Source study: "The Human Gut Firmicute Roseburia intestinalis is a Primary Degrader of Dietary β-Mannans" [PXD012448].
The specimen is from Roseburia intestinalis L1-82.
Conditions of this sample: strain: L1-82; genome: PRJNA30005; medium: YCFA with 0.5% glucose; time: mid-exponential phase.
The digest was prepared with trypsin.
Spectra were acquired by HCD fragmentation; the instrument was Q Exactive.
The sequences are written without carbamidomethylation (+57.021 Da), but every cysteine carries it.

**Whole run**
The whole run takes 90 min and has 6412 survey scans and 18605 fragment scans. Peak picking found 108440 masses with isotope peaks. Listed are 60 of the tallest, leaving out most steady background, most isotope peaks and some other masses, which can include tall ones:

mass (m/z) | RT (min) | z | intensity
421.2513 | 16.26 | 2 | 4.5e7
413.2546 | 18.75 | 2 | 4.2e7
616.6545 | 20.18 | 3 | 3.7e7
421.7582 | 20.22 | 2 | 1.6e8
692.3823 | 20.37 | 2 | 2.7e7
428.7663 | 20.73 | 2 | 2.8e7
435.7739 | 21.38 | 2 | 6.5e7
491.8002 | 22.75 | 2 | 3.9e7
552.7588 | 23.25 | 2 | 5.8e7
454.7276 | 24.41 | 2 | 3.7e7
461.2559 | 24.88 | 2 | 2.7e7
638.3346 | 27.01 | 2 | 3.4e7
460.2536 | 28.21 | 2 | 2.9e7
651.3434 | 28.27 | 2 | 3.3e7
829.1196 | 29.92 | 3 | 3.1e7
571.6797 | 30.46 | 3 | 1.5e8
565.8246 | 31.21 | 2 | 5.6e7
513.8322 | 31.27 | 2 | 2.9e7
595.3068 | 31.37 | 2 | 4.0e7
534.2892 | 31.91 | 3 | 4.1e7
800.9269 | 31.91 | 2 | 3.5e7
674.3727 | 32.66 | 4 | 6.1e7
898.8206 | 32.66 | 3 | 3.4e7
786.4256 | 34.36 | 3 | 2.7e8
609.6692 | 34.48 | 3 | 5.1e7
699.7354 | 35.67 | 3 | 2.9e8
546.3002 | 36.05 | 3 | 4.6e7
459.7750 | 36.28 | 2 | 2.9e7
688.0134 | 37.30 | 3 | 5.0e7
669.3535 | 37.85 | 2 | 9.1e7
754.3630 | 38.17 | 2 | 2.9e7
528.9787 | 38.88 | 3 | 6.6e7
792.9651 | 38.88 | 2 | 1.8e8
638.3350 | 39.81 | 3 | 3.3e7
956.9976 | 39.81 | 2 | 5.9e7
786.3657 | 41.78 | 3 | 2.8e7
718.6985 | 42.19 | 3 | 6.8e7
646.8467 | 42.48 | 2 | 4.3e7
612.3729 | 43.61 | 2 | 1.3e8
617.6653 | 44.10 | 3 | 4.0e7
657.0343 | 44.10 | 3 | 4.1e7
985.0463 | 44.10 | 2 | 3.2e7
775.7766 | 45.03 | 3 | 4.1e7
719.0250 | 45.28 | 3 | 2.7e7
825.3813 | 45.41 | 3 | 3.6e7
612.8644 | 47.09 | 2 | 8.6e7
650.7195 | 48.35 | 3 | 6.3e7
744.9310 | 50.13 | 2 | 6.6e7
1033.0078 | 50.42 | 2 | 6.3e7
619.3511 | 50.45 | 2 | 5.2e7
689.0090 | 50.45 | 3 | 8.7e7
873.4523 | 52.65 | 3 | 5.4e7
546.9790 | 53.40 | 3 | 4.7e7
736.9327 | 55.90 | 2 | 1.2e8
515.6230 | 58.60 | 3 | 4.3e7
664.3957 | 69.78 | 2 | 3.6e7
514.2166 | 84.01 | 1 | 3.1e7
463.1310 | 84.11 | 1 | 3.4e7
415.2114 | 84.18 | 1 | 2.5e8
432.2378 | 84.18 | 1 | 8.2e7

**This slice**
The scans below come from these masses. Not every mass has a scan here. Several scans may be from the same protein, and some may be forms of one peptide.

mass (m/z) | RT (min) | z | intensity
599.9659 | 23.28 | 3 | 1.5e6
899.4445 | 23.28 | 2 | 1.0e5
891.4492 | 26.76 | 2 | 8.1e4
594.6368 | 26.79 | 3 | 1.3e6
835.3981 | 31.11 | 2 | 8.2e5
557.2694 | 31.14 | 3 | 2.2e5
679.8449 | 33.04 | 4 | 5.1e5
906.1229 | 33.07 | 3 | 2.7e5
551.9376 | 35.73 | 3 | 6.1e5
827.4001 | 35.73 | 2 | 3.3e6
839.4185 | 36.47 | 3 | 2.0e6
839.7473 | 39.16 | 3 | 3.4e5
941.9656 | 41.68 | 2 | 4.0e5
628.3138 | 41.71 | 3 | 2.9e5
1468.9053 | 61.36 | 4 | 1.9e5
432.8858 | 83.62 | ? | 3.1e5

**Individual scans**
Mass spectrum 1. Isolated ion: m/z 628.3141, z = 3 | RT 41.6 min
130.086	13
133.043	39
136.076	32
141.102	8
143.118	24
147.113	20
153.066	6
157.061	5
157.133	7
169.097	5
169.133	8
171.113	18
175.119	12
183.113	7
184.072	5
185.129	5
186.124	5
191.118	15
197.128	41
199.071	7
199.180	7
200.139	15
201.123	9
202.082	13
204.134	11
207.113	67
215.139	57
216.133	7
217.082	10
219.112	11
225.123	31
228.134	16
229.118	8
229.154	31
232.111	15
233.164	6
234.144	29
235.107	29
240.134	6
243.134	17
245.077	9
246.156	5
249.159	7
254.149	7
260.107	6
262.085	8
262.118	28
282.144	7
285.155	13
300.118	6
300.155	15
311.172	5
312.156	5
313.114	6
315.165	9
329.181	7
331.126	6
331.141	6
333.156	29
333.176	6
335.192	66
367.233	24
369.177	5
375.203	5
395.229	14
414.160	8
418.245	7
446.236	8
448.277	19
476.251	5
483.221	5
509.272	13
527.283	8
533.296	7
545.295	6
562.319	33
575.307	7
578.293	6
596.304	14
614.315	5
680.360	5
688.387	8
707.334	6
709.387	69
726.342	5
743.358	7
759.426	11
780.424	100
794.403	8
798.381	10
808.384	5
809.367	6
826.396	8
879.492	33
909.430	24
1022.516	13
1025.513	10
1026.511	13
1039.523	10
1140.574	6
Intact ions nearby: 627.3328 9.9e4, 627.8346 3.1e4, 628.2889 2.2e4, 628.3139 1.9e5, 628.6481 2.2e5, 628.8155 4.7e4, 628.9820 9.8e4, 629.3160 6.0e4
Proposed sequence: ELGLNSETCVAFNITSK
Conf.: confident, 99%
Ions assigned: 147.113: y1, 234.144: y2, 335.192: y3, 448.277: y4, 562.319: y5, 709.387: y6, 780.424: y7, 879.492: y8, 1039.523: y9, 1140.574: y10, 243.134: b2, 300.155: b3, 527.283: b5, 614.315: b6, 743.358: b7, 130.086: y1-NH3, 216.133: y2-H2O, 545.295: y5-NH3, 225.123: b2-H2O, 282.144: b3-H2O, 395.229: b4-H2O, 509.272: b5-H2O, 596.304: b6-H2O, 826.396: b8-H2O, 215.139: a2, 143.118: int. LG-CO, 171.113: int. LG, 184.072: int. NS-H2O, 191.118: int. AF-CO, 199.071: int. SE-H2O, 200.139: int. LN-CO, 202.082: int. NS, 217.082: int. SE, 219.112: int. AF, 228.134: int. LN, 232.111: int. CV-CO, 260.107: int. CV, 262.085: int. TC, 262.118: int. FN, 285.155: int. GLN, 311.172: int. NIT-H2O, 313.114: int. NSE-H2O, 315.165: int. LNS, 329.181: int. NIT, 331.126: int. NSE, 331.141: int. CVA, 333.156: int. AFN, 375.203: int. FNI, 446.236: int. AFNI, 476.251: int. FNIT, 133.043: imm. C(cam)

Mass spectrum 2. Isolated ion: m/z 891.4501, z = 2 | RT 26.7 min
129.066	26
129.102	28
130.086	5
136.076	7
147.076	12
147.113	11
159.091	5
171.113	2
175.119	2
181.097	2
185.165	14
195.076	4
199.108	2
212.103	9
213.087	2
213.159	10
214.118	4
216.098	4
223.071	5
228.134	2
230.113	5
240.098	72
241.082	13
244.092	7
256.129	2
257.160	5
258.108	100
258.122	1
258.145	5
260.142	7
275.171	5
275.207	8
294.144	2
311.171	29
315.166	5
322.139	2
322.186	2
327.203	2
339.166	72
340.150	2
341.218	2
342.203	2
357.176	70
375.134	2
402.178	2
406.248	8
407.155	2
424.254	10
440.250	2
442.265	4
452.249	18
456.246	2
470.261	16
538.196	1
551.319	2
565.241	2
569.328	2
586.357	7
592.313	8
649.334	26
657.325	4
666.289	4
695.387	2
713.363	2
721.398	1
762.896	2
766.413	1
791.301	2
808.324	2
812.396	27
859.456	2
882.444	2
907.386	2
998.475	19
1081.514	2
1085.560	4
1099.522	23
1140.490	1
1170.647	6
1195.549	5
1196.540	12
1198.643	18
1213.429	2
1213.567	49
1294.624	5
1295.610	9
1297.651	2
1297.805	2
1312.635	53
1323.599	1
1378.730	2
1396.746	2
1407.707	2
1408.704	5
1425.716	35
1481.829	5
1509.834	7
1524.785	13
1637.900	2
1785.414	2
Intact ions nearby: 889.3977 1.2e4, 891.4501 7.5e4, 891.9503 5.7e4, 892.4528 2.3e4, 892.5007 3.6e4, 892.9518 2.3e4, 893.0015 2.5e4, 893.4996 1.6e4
Proposed sequence: EQVIVNTWYGGEMKK
Conf.: confident, 99%
Ions assigned: 147.113: y1, 275.207: y2, 406.248: y3, 592.313: y5, 649.334: y6, 812.396: y7, 998.475: y8, 1099.522: y9, 1213.567: y10, 1312.635: y11, 1425.716: y12, 713.363: y12^2, 1524.785: y13, 762.896: y13^2, 258.108: b2, 357.176: b3, 470.261: b4, 569.328: b5, 129.102: y1-H2O, 130.086: y1-NH3, 1081.514: y9-H2O, 1195.549: y10-H2O, 1196.540: y10-NH3, 1294.624: y11-H2O, 1295.610: y11-NH3, 1407.707: y12-H2O, 1408.704: y12-NH3, 240.098: b2-H2O, 241.082: b2-NH3, 339.166: b3-H2O, 340.150: b3-NH3, 452.249: b4-H2O, 551.319: b5-H2O, 766.413: b7-H2O, 230.113: a2, 442.265: a4, 882.444: parent-H2O^2, 185.165: int. VI-CO, 213.159: int. VI, 214.118: int. VN, 216.098: int. NT, 228.134: int. QV, 244.092: int. GGE, 260.142: int. MK, 315.166: int. VNT, 327.203: int. IVN, 341.218: int. QVI, 375.134: int. GGEM, 402.178: int. NTW, 407.155: int. YGGE, 565.241: int. NTWY, 136.076: imm. Y, 159.091: imm. W

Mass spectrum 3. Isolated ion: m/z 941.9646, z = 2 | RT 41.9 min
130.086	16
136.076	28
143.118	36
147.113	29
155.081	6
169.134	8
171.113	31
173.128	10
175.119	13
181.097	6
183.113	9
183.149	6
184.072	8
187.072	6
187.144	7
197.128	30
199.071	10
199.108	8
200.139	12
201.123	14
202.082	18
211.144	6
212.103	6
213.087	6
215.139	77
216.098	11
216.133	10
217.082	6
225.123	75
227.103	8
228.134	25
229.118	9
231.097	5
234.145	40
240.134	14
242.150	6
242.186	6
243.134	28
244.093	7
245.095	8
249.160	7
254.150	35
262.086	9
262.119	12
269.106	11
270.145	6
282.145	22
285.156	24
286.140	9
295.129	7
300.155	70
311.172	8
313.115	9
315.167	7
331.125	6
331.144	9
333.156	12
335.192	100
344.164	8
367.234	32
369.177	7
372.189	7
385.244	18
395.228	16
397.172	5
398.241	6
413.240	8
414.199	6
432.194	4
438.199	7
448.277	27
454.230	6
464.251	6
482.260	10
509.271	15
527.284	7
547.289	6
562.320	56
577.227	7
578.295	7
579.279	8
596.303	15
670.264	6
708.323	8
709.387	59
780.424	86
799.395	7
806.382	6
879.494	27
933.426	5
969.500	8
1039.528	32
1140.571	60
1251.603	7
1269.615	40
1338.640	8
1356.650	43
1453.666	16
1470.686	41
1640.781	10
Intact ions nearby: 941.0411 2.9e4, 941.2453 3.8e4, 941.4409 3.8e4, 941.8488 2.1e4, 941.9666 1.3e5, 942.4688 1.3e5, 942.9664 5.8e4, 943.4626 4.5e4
Same neutral mass as scan 1, at another charge and at about the same time. Recurring here: that scan's y3, y4, y5, y6, y7, y8, y9 and y10.
Proposed sequence: ELGLNSETCVAFNITSK
Conf.: confident, 99%
Ions assigned: 147.113: y1, 234.145: y2, 335.192: y3, 448.277: y4, 562.320: y5, 709.387: y6, 780.424: y7, 879.494: y8, 1039.528: y9, 1140.571: y10, 1269.615: y11, 1356.650: y12, 1470.686: y13, 1640.781: y15, 243.134: b2, 300.155: b3, 413.240: b4, 527.284: b5, 130.086: y1-NH3, 216.133: y2-H2O, 1251.603: y11-H2O, 1338.640: y12-H2O, 1453.666: y13-NH3, 225.123: b2-H2O, 282.145: b3-H2O, 395.228: b4-H2O, 509.271: b5-H2O, 596.303: b6-H2O, 215.139: a2, 385.244: a4, 143.118: int. LG-CO, 171.113: int. LG, 184.072: int. NS-H2O, 199.071: int. SE-H2O, 200.139: int. LN-CO, 202.082: int. NS, 213.087: int. ET-H2O, 217.082: int. SE, 228.134: int. LN, 231.097: int. ET, 262.086: int. TC, 262.119: int. FN, 285.156: int. GLN, 313.115: int. NSE-H2O, 315.167: int. LNS, 331.125: int. NSE, 331.144: int. CVA, 333.156: int. AFN, 372.189: int. GLNS, 398.241: int. LGLN, 432.194: int. TCVA

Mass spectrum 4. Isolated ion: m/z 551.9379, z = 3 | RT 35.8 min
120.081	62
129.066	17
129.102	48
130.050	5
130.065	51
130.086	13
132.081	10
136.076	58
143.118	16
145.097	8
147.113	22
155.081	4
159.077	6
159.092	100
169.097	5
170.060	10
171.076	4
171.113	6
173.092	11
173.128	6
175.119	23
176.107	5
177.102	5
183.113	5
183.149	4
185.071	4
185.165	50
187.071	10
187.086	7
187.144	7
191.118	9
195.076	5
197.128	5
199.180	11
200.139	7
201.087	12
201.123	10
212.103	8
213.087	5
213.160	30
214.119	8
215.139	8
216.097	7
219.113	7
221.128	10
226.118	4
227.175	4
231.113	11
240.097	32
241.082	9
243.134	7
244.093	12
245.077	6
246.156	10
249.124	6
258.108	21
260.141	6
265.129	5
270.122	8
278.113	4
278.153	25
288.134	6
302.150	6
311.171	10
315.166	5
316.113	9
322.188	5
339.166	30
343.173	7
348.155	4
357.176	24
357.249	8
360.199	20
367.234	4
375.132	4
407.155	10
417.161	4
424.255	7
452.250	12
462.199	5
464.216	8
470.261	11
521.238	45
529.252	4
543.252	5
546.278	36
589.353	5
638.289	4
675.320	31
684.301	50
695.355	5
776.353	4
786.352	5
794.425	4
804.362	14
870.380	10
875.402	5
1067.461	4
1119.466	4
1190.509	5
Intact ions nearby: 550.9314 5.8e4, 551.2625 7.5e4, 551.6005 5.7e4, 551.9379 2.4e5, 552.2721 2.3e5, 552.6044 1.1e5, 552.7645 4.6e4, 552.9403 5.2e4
Relative to scan 2, the neutral mass is about 128.09 Da lighter. Shared peaks include scan 2's b2, b3, b4 and y1. Shifted by that mass: scan 2's y3 to 278.153 (y2 here), y5 to 464.216 (y4 here), y6 to 521.238 (y5 here), y7 to 684.301 (y6 here), y8 to 870.380 (y7 here).
Proposed sequence: EQVIVNTWYGGEMK
Conf.: confident, 99%
Ions assigned: 147.113: y1, 278.153: y2, 464.216: y4, 521.238: y5, 684.301: y6, 870.380: y7, 258.108: b2, 357.176: b3, 470.261: b4, 129.102: y1-H2O, 130.086: y1-NH3, 260.141: y2-H2O, 1067.461: y9-H2O, 240.097: b2-H2O, 241.082: b2-NH3, 339.166: b3-H2O, 452.250: b4-H2O, 244.093: int. GGE, 278.113: int. YGG, 315.166: int. VNT, 375.132: int. GGEM, 407.155: int. YGGE, 136.076: imm. Y, 159.092: imm. W
Likely also present: IVFTAEDAEEWNAR (3+, m/z 550.93): 175.119: y1, 213.160: b2, 246.156: y2, 360.199: y3, 546.278: y4, 675.320: y5, 804.362: y6, 875.402: y7, 1119.466: y9, 1190.509: y10

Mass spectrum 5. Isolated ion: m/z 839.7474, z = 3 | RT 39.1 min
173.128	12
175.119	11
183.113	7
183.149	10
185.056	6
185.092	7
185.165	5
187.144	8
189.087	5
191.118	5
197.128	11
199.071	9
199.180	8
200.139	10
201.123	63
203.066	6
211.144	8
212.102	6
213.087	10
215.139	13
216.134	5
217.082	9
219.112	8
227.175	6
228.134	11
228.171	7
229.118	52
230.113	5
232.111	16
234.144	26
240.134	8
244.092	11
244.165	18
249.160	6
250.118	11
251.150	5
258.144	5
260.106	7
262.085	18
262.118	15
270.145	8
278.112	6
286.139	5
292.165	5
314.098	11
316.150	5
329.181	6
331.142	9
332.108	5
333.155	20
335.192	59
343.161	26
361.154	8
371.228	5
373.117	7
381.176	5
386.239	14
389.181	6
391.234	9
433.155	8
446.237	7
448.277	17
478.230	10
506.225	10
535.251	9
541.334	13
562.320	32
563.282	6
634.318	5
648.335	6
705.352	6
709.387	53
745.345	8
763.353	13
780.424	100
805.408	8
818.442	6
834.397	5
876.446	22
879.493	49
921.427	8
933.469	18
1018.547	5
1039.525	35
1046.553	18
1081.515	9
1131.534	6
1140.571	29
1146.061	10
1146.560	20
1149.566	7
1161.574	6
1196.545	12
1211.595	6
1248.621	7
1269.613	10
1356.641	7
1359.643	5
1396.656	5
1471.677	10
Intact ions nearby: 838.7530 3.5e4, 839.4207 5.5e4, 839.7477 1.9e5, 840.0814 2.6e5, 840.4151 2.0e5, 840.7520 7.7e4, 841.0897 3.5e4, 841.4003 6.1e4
Compared with scan 1, this peptide measures about 634.30 Da heavier. The peaks in common include that scan's y3, y4, y5, y6, y7, y8, y9 and y10. Shifted by that mass: that scan's b5 to 1161.574 (b10 here), b6 to 1248.621 (b11 here).
Proposed sequence: VENYKELGLN(deam)SETCVAFNITSK
Conf.: confident, 99%
Ions assigned: 234.144: y2, 335.192: y3, 448.277: y4, 562.320: y5, 709.387: y6, 780.424: y7, 879.493: y8, 1039.525: y9, 1140.571: y10, 1269.613: y11, 1356.641: y12, 1471.677: y13, 229.118: b2, 343.161: b3, 506.225: b4, 634.318: b5, 876.446: b7, 933.469: b8, 1046.553: b9, 1161.574: b10, 1248.621: b11, 216.134: y2-H2O, 745.345: b6-H2O, 1359.643: b12-H2O, 201.123: a2, 478.230: a4, 185.056: int. N(deam)S-H2O, 187.144: int. IT-CO, 189.087: int. TS, 191.118: int. AF-CO, 197.128: int. IT-H2O, 199.071: int. SE-H2O, 200.139: int. NI-CO, 203.066: int. N(deam)S, 215.139: int. IT, 217.082: int. SE, 219.112: int. AF, 228.134: int. NI, 232.111: int. CV-CO, 240.134: int. KE-H2O, 244.092: int. EN, 250.118: int. NY-CO, 258.144: int. KE, 260.106: int. CV, 262.085: int. TC, 262.118: int. FN, 278.112: int. NY, 286.139: int. GLN(deam), 292.165: int. YK, 314.098: int. N(deam)SE-H2O, 316.150: int. LN(deam)S, 329.181: int. NIT, 331.142: int. CVA, 332.108: int. N(deam)SE, 333.155: int. AFN, 361.154: int. TCV, 371.228: int. KEL, 433.155: int. N(deam)SET, 446.237: int. AFNI, 535.251: int. ENYK

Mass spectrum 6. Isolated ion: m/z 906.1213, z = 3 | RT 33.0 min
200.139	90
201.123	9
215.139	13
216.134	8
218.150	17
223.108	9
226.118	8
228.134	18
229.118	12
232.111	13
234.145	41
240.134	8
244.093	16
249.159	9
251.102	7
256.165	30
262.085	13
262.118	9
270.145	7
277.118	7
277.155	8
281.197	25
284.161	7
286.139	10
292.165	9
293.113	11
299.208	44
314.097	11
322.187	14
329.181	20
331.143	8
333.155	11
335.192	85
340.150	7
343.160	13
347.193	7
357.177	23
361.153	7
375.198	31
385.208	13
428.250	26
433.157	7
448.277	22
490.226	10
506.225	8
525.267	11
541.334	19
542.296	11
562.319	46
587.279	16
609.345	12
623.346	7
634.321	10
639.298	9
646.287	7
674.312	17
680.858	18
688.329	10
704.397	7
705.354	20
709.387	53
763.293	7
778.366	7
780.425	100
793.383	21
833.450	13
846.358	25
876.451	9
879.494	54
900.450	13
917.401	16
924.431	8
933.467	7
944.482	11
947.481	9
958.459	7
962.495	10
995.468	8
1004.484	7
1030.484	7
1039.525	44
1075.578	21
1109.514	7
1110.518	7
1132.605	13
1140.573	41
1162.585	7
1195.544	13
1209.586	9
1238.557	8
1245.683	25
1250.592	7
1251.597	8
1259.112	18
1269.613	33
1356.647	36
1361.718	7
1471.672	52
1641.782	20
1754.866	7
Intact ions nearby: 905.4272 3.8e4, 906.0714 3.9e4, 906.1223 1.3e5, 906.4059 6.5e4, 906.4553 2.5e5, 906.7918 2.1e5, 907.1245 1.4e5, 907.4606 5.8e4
Compared with scan 5, the neutral mass is about 199.12 Da heavier. Recurring here: that scan's y6, y7, y8, y9, y10, y11, y12 and y13. Shifted by that mass: scan 5's b2 to 428.250 (b4 here), b3 to 542.296 (b5 here), b4 to 705.354 (b6 here), b5 to 833.450 (b7 here), b7 to 1075.578 (b9 here).
Proposed sequence: AKVENYKELGLN(deam)SETCVAFNITSK
Conf.: confident, 99%
Ions assigned: 234.145: y2, 335.192: y3, 448.277: y4, 562.319: y5, 709.387: y6, 780.425: y7, 879.494: y8, 1039.525: y9, 1140.573: y10, 1269.613: y11, 1356.647: y12, 1471.672: y13, 1641.782: y15, 1754.866: y16, 1209.586: y21^2, 1259.112: y22^2, 200.139: b2, 299.208: b3, 428.250: b4, 542.296: b5, 705.354: b6, 833.450: b7, 962.495: b8, 1075.578: b9, 1132.605: b10, 1245.683: b11, 623.346: b11^2, 680.858: b12^2, 1004.484: b18^2, 216.134: y2-H2O, 1251.597: y11-H2O, 1250.592: y22-NH3^2, 281.197: b3-H2O, 525.267: b5-NH3, 688.329: b6-NH3, 944.482: b8-H2O, 900.450: parent-NH3^3, 201.123: int. VE-CO, 215.139: int. IT, 228.134: int. NI, 229.118: int. VE, 244.093: int. EN, 262.085: int. TC, 262.118: int. FN, 286.139: int. GLN(deam), 292.165: int. YK, 329.181: int. NIT, 331.143: int. CVA, 333.155: int. AFN, 343.160: int. VEN, 361.153: int. TCV, 433.157: int. N(deam)SET, 506.225: int. VENY

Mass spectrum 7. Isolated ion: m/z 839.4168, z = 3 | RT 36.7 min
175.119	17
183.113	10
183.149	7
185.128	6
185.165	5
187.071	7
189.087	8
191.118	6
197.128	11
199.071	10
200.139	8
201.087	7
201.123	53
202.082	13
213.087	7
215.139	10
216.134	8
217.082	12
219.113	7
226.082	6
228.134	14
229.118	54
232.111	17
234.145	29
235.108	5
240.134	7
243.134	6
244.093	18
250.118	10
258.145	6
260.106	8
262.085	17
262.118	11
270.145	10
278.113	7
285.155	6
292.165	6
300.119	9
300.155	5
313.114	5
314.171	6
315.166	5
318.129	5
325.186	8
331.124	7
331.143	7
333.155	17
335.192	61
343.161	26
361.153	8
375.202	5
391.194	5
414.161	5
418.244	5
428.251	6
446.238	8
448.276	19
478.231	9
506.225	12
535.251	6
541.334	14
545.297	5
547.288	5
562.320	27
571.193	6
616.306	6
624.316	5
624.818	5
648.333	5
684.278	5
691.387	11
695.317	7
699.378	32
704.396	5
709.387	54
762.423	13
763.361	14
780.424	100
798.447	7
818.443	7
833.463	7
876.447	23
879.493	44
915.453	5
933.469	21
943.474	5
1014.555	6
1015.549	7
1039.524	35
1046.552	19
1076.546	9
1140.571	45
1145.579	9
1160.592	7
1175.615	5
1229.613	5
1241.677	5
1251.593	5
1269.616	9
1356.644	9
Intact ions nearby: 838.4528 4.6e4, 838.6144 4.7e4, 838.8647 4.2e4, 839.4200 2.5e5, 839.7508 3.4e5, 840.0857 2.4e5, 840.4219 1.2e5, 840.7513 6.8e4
Compared with scan 5, the neutral mass is about 0.99 Da lighter. The peaks in common include scan 5's y5, y6, y7, y8, y9, y10, y11 and y12. Shifted by that mass: scan 5's b10 to 1160.592.
Proposed sequence: VENYKELGLNSETCVAFNITSK
Conf.: confident, 99%
Ions assigned: 234.145: y2, 335.192: y3, 448.276: y4, 562.320: y5, 709.387: y6, 780.424: y7, 879.493: y8, 1039.524: y9, 1140.571: y10, 1269.616: y11, 1356.644: y12, 229.118: b2, 343.161: b3, 506.225: b4, 763.361: b6, 876.447: b7, 933.469: b8, 1046.552: b9, 1160.592: b10, 624.316: b11^2, 216.134: y2-H2O, 545.297: y5-NH3, 1251.593: y11-H2O, 616.306: b5-H2O, 915.453: b8-H2O, 1229.613: b11-H2O, 201.123: a2, 315.166: a3, 478.231: a4, 189.087: int. TS, 191.118: int. AF-CO, 197.128: int. IT-H2O, 199.071: int. SE-H2O, 200.139: int. LN-CO, 202.082: int. NS, 215.139: int. IT, 217.082: int. SE, 219.113: int. AF, 226.082: int. EN-H2O, 228.134: int. LN, 232.111: int. CV-CO, 240.134: int. KE-H2O, 243.134: int. EL, 244.093: int. EN, 250.118: int. NY-CO, 258.145: int. KE, 260.106: int. CV, 262.085: int. TC, 262.118: int. FN, 278.113: int. NY, 285.155: int. GLN, 292.165: int. YK, 300.119: int. SET-H2O, 300.155: int. ELG, 313.114: int. NSE-H2O, 318.129: int. SET, 331.124: int. NSE, 331.143: int. CVA, 333.155: int. AFN, 361.153: int. TCV, 375.202: int. FNI, 428.251: int. KELG, 446.238: int. AFNI, 535.251: int. ENYK, 624.818: b11^2 iso1

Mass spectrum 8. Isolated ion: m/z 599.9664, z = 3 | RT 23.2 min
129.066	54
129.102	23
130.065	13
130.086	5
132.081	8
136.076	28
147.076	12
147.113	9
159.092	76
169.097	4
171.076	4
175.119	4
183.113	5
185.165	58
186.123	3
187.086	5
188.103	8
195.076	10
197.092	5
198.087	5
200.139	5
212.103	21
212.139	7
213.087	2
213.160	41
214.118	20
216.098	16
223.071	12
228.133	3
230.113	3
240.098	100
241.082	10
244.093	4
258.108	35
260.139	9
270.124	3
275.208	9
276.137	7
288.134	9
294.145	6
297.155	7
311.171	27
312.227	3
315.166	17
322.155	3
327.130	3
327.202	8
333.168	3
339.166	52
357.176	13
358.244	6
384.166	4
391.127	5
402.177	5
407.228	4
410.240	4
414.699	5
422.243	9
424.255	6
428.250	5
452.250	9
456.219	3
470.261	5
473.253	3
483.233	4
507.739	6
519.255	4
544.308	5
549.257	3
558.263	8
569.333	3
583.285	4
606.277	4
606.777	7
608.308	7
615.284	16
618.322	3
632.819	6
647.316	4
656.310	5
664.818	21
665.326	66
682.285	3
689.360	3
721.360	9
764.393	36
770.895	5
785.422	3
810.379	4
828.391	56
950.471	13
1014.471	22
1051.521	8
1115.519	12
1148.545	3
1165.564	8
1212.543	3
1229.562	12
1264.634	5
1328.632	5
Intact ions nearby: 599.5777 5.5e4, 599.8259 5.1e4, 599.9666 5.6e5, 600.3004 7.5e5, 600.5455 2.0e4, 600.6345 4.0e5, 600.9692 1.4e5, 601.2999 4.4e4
Against scan 2, the neutral mass is about 15.99 Da heavier. Recurring here: scan 2's b2, b3, b4, b5, y1 and y2. Shifted by that mass: that scan's y3 to 422.243, y5 to 608.308, y6 to 665.326, y7 to 828.391, y8 to 1014.471.
Proposed sequence: EQVIVNTWYGGEM(ox)KK
Conf.: confident, 99%
Ions assigned: 147.113: y1, 275.208: y2, 422.243: y3, 608.308: y5, 665.326: y6, 333.168: y6^2, 828.391: y7, 414.699: y7^2, 1014.471: y8, 507.739: y8^2, 1115.519: y9, 558.263: y9^2, 1229.562: y10, 615.284: y10^2, 1328.632: y11, 664.818: y11^2, 721.360: y12^2, 770.895: y13^2, 258.108: b2, 357.176: b3, 470.261: b4, 569.333: b5, 129.102: y1-H2O, 130.086: y1-NH3, 358.244: y3-CH4SO, 544.308: y5-CH4SO, 647.316: y6-H2O, 764.393: y7-CH4SO, 810.379: y7-H2O, 950.471: y8-CH4SO, 1051.521: y9-CH4SO, 549.257: y9-H2O^2, 1165.564: y10-CH4SO, 1212.543: y10-NH3, 583.285: y10-CH4SO^2, 606.277: y10-H2O^2, 606.777: y10-NH3^2, 1264.634: y11-CH4SO, 632.819: y11-CH4SO^2, 656.310: y11-NH3^2, 689.360: y12-CH4SO^2, 240.098: b2-H2O, 241.082: b2-NH3, 339.166: b3-H2O, 452.250: b4-H2O, 230.113: a2, 185.165: int. VI-CO, 186.123: int. VN-CO, 188.103: int. NT-CO, 198.087: int. NT-H2O, 200.139: int. QV-CO, 213.160: int. VI, 214.118: int. VN, 216.098: int. NT, 228.133: int. QV, 244.093: int. GGE, 260.139: int. TW-CO, 270.124: int. TW-H2O, 276.137: int. M(ox)K, 288.134: int. TW, 297.155: int. VNT-H2O, 312.227: int. VIV, 315.166: int. VNT, 327.202: int. IVN, 384.166: int. NTW-H2O, 391.127: int. GGEM(ox), 402.177: int. NTW, 428.250: int. IVNT, 136.076: imm. Y, 159.092: imm. W

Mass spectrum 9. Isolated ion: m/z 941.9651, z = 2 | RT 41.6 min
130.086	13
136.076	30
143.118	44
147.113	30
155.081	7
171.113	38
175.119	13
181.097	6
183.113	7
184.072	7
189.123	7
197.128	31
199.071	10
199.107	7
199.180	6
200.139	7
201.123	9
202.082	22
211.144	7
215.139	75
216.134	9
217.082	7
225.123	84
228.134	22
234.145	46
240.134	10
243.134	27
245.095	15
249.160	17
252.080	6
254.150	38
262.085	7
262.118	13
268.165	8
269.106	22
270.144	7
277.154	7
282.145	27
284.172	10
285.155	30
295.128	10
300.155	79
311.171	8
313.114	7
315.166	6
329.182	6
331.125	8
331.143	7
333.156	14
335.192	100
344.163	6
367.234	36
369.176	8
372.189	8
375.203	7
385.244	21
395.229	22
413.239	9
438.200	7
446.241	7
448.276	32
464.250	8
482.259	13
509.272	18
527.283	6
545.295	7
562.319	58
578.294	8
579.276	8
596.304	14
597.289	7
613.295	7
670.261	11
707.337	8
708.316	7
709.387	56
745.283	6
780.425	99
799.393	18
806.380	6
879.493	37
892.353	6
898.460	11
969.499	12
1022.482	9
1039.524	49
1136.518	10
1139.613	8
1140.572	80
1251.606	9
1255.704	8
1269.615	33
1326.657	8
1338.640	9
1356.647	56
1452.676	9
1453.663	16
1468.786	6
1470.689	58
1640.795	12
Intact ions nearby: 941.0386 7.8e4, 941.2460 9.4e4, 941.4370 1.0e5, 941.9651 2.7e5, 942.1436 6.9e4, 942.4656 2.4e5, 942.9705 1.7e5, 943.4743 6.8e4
Same precursor as scan 3 and at about the same time. The peaks in common include scan 3's y7, y8, y9, y10, y11, y12, y13 and y15.
Proposed sequence: ELGLNSETCVAFNITSK
Conf.: confident, 99%
Ions assigned: 147.113: y1, 234.145: y2, 335.192: y3, 448.276: y4, 562.319: y5, 709.387: y6, 780.425: y7, 879.493: y8, 1039.524: y9, 1140.572: y10, 1269.615: y11, 1356.647: y12, 1470.689: y13, 1640.795: y15, 243.134: b2, 300.155: b3, 413.239: b4, 527.283: b5, 130.086: y1-NH3, 216.134: y2-H2O, 545.295: y5-NH3, 1251.606: y11-H2O, 1338.640: y12-H2O, 1452.676: y13-H2O, 1453.663: y13-NH3, 225.123: b2-H2O, 282.145: b3-H2O, 395.229: b4-H2O, 509.272: b5-H2O, 596.304: b6-H2O, 597.289: b6-NH3, 215.139: a2, 385.244: a4, 143.118: int. LG-CO, 171.113: int. LG, 184.072: int. NS-H2O, 199.071: int. SE-H2O, 200.139: int. LN-CO, 202.082: int. NS, 217.082: int. SE, 228.134: int. LN, 262.085: int. TC, 262.118: int. FN, 285.155: int. GLN, 311.171: int. NIT-H2O, 313.114: int. NSE-H2O, 315.166: int. LNS, 329.182: int. NIT, 331.125: int. NSE, 331.143: int. CVA, 333.156: int. AFN, 372.189: int. GLNS, 375.203: int. FNI, 446.241: int. AFNI

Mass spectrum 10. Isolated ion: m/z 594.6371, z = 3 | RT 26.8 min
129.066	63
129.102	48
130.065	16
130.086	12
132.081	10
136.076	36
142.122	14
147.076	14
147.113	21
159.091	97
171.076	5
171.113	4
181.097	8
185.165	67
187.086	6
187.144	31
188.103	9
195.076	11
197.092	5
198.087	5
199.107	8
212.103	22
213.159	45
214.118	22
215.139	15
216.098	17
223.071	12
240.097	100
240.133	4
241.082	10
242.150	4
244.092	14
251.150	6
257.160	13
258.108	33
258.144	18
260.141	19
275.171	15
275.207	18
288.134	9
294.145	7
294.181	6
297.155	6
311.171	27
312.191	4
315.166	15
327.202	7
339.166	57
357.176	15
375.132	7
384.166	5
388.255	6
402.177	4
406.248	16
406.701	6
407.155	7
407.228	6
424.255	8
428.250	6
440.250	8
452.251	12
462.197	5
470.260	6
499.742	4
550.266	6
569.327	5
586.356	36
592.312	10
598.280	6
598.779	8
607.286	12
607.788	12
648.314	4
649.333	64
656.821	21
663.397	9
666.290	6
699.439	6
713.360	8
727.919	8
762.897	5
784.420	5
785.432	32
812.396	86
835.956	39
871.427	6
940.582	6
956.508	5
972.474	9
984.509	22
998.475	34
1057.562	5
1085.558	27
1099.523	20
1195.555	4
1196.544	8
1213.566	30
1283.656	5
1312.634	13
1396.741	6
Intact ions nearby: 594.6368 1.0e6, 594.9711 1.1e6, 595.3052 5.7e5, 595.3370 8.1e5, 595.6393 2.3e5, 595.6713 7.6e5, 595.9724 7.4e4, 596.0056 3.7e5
Same neutral mass as scan 2, in a different charge state and at about the same time. Recurring here: scan 2's y6, y7, y8, y9, y10, y11, y12^2 and y13^2.
Proposed sequence: EQVIVNTWYGGEMKK
Conf.: confident, 99%
Ions assigned: 147.113: y1, 275.207: y2, 406.248: y3, 592.312: y5, 649.333: y6, 812.396: y7, 406.701: y7^2, 998.475: y8, 499.742: y8^2, 1099.523: y9, 550.266: y9^2, 1213.566: y10, 607.286: y10^2, 1312.634: y11, 656.821: y11^2, 713.360: y12^2, 762.897: y13^2, 258.108: b2, 357.176: b3, 470.260: b4, 569.327: b5, 784.420: b7, 129.102: y1-H2O, 130.086: y1-NH3, 1195.555: y10-H2O, 1196.544: y10-NH3, 598.280: y10-H2O^2, 598.779: y10-NH3^2, 648.314: y11-NH3^2, 240.097: b2-H2O, 241.082: b2-NH3, 339.166: b3-H2O, 452.251: b4-H2O, 185.165: int. VI-CO, 188.103: int. NT-CO, 198.087: int. NT-H2O, 213.159: int. VI, 214.118: int. VN, 216.098: int. NT, 244.092: int. GGE, 260.141: int. MK, 288.134: int. TW, 297.155: int. VNT-H2O, 315.166: int. VNT, 327.202: int. IVN, 375.132: int. GGEM, 384.166: int. NTW-H2O, 402.177: int. NTW, 407.155: int. YGGE, 428.250: int. IVNT, 136.076: imm. Y, 159.091: imm. W, 607.788: y10^2 iso1
Likely also present: ITDETRINAALPTIQK (3+, m/z 595.34): 215.139: b2, 275.171: y2, 388.255: y3, 586.356: y5, 699.439: y6, 1085.558: b10, 1396.741: b13

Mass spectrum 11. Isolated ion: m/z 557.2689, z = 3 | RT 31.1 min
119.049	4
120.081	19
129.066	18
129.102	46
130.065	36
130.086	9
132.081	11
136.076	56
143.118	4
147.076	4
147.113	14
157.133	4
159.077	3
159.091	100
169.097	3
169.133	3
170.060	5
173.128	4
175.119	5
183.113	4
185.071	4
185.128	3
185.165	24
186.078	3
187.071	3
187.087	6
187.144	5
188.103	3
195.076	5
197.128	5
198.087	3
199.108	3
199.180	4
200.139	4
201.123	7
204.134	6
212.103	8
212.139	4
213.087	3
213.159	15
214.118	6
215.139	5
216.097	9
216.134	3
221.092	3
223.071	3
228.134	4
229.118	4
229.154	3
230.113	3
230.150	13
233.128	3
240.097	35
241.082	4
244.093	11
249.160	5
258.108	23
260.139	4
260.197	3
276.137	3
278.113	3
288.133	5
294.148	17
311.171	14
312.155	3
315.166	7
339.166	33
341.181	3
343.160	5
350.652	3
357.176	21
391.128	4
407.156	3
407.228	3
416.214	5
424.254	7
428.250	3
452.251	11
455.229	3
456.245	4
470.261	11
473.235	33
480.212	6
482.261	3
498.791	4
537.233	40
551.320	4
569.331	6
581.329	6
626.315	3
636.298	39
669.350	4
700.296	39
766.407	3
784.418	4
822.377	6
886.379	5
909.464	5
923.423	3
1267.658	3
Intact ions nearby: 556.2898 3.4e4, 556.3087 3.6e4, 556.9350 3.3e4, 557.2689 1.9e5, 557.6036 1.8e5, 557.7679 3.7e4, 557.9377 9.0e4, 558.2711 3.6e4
Compared with scan 4, this peptide measures about 15.99 Da heavier. The peaks in common include scan 4's b2, b3, b4 and y1. Shifted by that mass: scan 4's y2 to 294.148, y4 to 480.212, y5 to 537.233, y6 to 700.296, y7 to 886.379.
Proposed sequence: EQVIVNTWYGGEM(ox)K
Conf.: confident, 99%
Ions assigned: 147.113: y1, 294.148: y2, 480.212: y4, 537.233: y5, 700.296: y6, 350.652: y6^2, 886.379: y7, 258.108: b2, 357.176: b3, 470.261: b4, 569.331: b5, 784.418: b7, 129.102: y1-H2O, 130.086: y1-NH3, 230.150: y2-CH4SO, 276.137: y2-H2O, 416.214: y4-CH4SO, 473.235: y5-CH4SO, 636.298: y6-CH4SO, 822.377: y7-CH4SO, 923.423: y8-CH4SO, 240.097: b2-H2O, 241.082: b2-NH3, 339.166: b3-H2O, 452.251: b4-H2O, 551.320: b5-H2O, 766.407: b7-H2O, 230.113: a2, 159.077: int. GE-CO, 185.165: int. VI-CO, 187.071: int. GE, 188.103: int. NT-CO, 198.087: int. NT-H2O, 200.139: int. QV-CO, 213.159: int. VI, 214.118: int. VN, 216.097: int. NT, 221.092: int. YG, 228.134: int. QV, 244.093: int. GGE, 260.139: int. TW-CO, 278.113: int. YGG, 288.133: int. TW, 315.166: int. VNT, 391.128: int. GGEM(ox), 407.156: int. YGGE, 428.250: int. IVNT, 136.076: imm. Y, 159.091: imm. W

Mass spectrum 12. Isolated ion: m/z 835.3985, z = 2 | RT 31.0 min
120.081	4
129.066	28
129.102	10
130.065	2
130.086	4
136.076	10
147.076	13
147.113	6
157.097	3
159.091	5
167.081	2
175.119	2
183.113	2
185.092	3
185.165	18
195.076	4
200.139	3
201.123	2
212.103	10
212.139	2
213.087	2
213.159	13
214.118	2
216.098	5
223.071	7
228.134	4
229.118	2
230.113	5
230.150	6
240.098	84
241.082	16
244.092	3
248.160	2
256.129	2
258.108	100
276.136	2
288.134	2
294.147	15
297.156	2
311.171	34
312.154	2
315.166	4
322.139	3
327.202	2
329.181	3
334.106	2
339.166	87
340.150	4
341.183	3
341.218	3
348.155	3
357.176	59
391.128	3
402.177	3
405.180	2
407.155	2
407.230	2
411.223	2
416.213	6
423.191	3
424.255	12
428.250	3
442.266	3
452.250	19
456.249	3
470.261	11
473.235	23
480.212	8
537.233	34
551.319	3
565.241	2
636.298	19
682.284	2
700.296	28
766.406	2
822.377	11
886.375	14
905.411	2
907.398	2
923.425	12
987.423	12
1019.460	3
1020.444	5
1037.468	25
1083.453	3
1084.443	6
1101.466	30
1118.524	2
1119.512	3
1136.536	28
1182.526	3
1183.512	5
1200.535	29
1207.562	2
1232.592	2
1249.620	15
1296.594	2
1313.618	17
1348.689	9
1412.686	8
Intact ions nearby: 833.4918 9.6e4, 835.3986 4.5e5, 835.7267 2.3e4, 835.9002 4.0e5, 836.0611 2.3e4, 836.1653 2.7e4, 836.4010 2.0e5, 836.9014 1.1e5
The same neutral mass as scan 11, at another charge and at about the same time. Recurring here: scan 11's b3, b4, y1, y2, y4, y5, y6 and y7.
Proposed sequence: EQVIVNTWYGGEM(ox)K
Conf.: confident, 99%
Ions assigned: 147.113: y1, 294.147: y2, 423.191: y3, 480.212: y4, 537.233: y5, 700.296: y6, 886.375: y7, 987.423: y8, 1101.466: y9, 1200.535: y10, 1313.618: y11, 1412.686: y12, 258.108: b2, 357.176: b3, 470.261: b4, 129.102: y1-H2O, 130.086: y1-NH3, 230.150: y2-CH4SO, 276.136: y2-H2O, 405.180: y3-H2O, 416.213: y4-CH4SO, 473.235: y5-CH4SO, 636.298: y6-CH4SO, 682.284: y6-H2O, 822.377: y7-CH4SO, 923.425: y8-CH4SO, 1037.468: y9-CH4SO, 1083.453: y9-H2O, 1084.443: y9-NH3, 1136.536: y10-CH4SO, 1182.526: y10-H2O, 1183.512: y10-NH3, 1249.620: y11-CH4SO, 1296.594: y11-NH3, 1348.689: y12-CH4SO, 240.098: b2-H2O, 241.082: b2-NH3, 339.166: b3-H2O, 340.150: b3-NH3, 452.250: b4-H2O, 551.319: b5-H2O, 766.406: b7-H2O, 230.113: a2, 329.181: a3, 442.266: a4, 185.165: int. VI-CO, 200.139: int. QV-CO, 213.159: int. VI, 214.118: int. VN, 216.098: int. NT, 228.134: int. QV, 244.092: int. GGE, 288.134: int. TW, 297.156: int. VNT-H2O, 315.166: int. VNT, 327.202: int. IVN, 334.106: int. GEM(ox), 341.218: int. QVI, 391.128: int. GGEM(ox), 402.177: int. NTW, 407.155: int. YGGE, 428.250: int. IVNT, 565.241: int. NTWY, 136.076: imm. Y, 159.091: imm. W

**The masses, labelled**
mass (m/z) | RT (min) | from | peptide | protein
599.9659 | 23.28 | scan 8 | EQVIVNTWYGGEM(ox)KK | pckA
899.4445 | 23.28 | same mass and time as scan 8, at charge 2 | EQVIVNTWYGGEM(ox)KK | pckA
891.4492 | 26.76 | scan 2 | EQVIVNTWYGGEMKK | pckA
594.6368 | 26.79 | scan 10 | EQVIVNTWYGGEMKK | pckA
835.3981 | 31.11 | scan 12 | EQVIVNTWYGGEM(ox)K | pckA
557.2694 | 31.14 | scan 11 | EQVIVNTWYGGEM(ox)K | pckA
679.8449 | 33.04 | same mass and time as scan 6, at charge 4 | AKVENYKELGLN(deam)SETCVAFNITSK | pckA
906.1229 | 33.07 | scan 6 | AKVENYKELGLN(deam)SETCVAFNITSK | pckA
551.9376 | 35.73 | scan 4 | EQVIVNTWYGGEMK | pckA
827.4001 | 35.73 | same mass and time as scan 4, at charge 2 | EQVIVNTWYGGEMK | pckA
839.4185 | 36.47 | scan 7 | VENYKELGLNSETCVAFNITSK | pckA
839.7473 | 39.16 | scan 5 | VENYKELGLN(deam)SETCVAFNITSK | pckA
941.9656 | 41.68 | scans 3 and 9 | ELGLNSETCVAFNITSK | pckA
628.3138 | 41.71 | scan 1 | ELGLNSETCVAFNITSK | pckA
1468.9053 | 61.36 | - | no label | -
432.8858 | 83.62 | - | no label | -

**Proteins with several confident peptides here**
- Scans 1, 2, 3, 4, 5, 6, 7, 8, 9, 10, 11 and 12: 5 peptides of Phosphoenolpyruvate carboxykinase (ATP) (pckA, C7GDF5). These scans cover residues 168-206 of its 534 residues.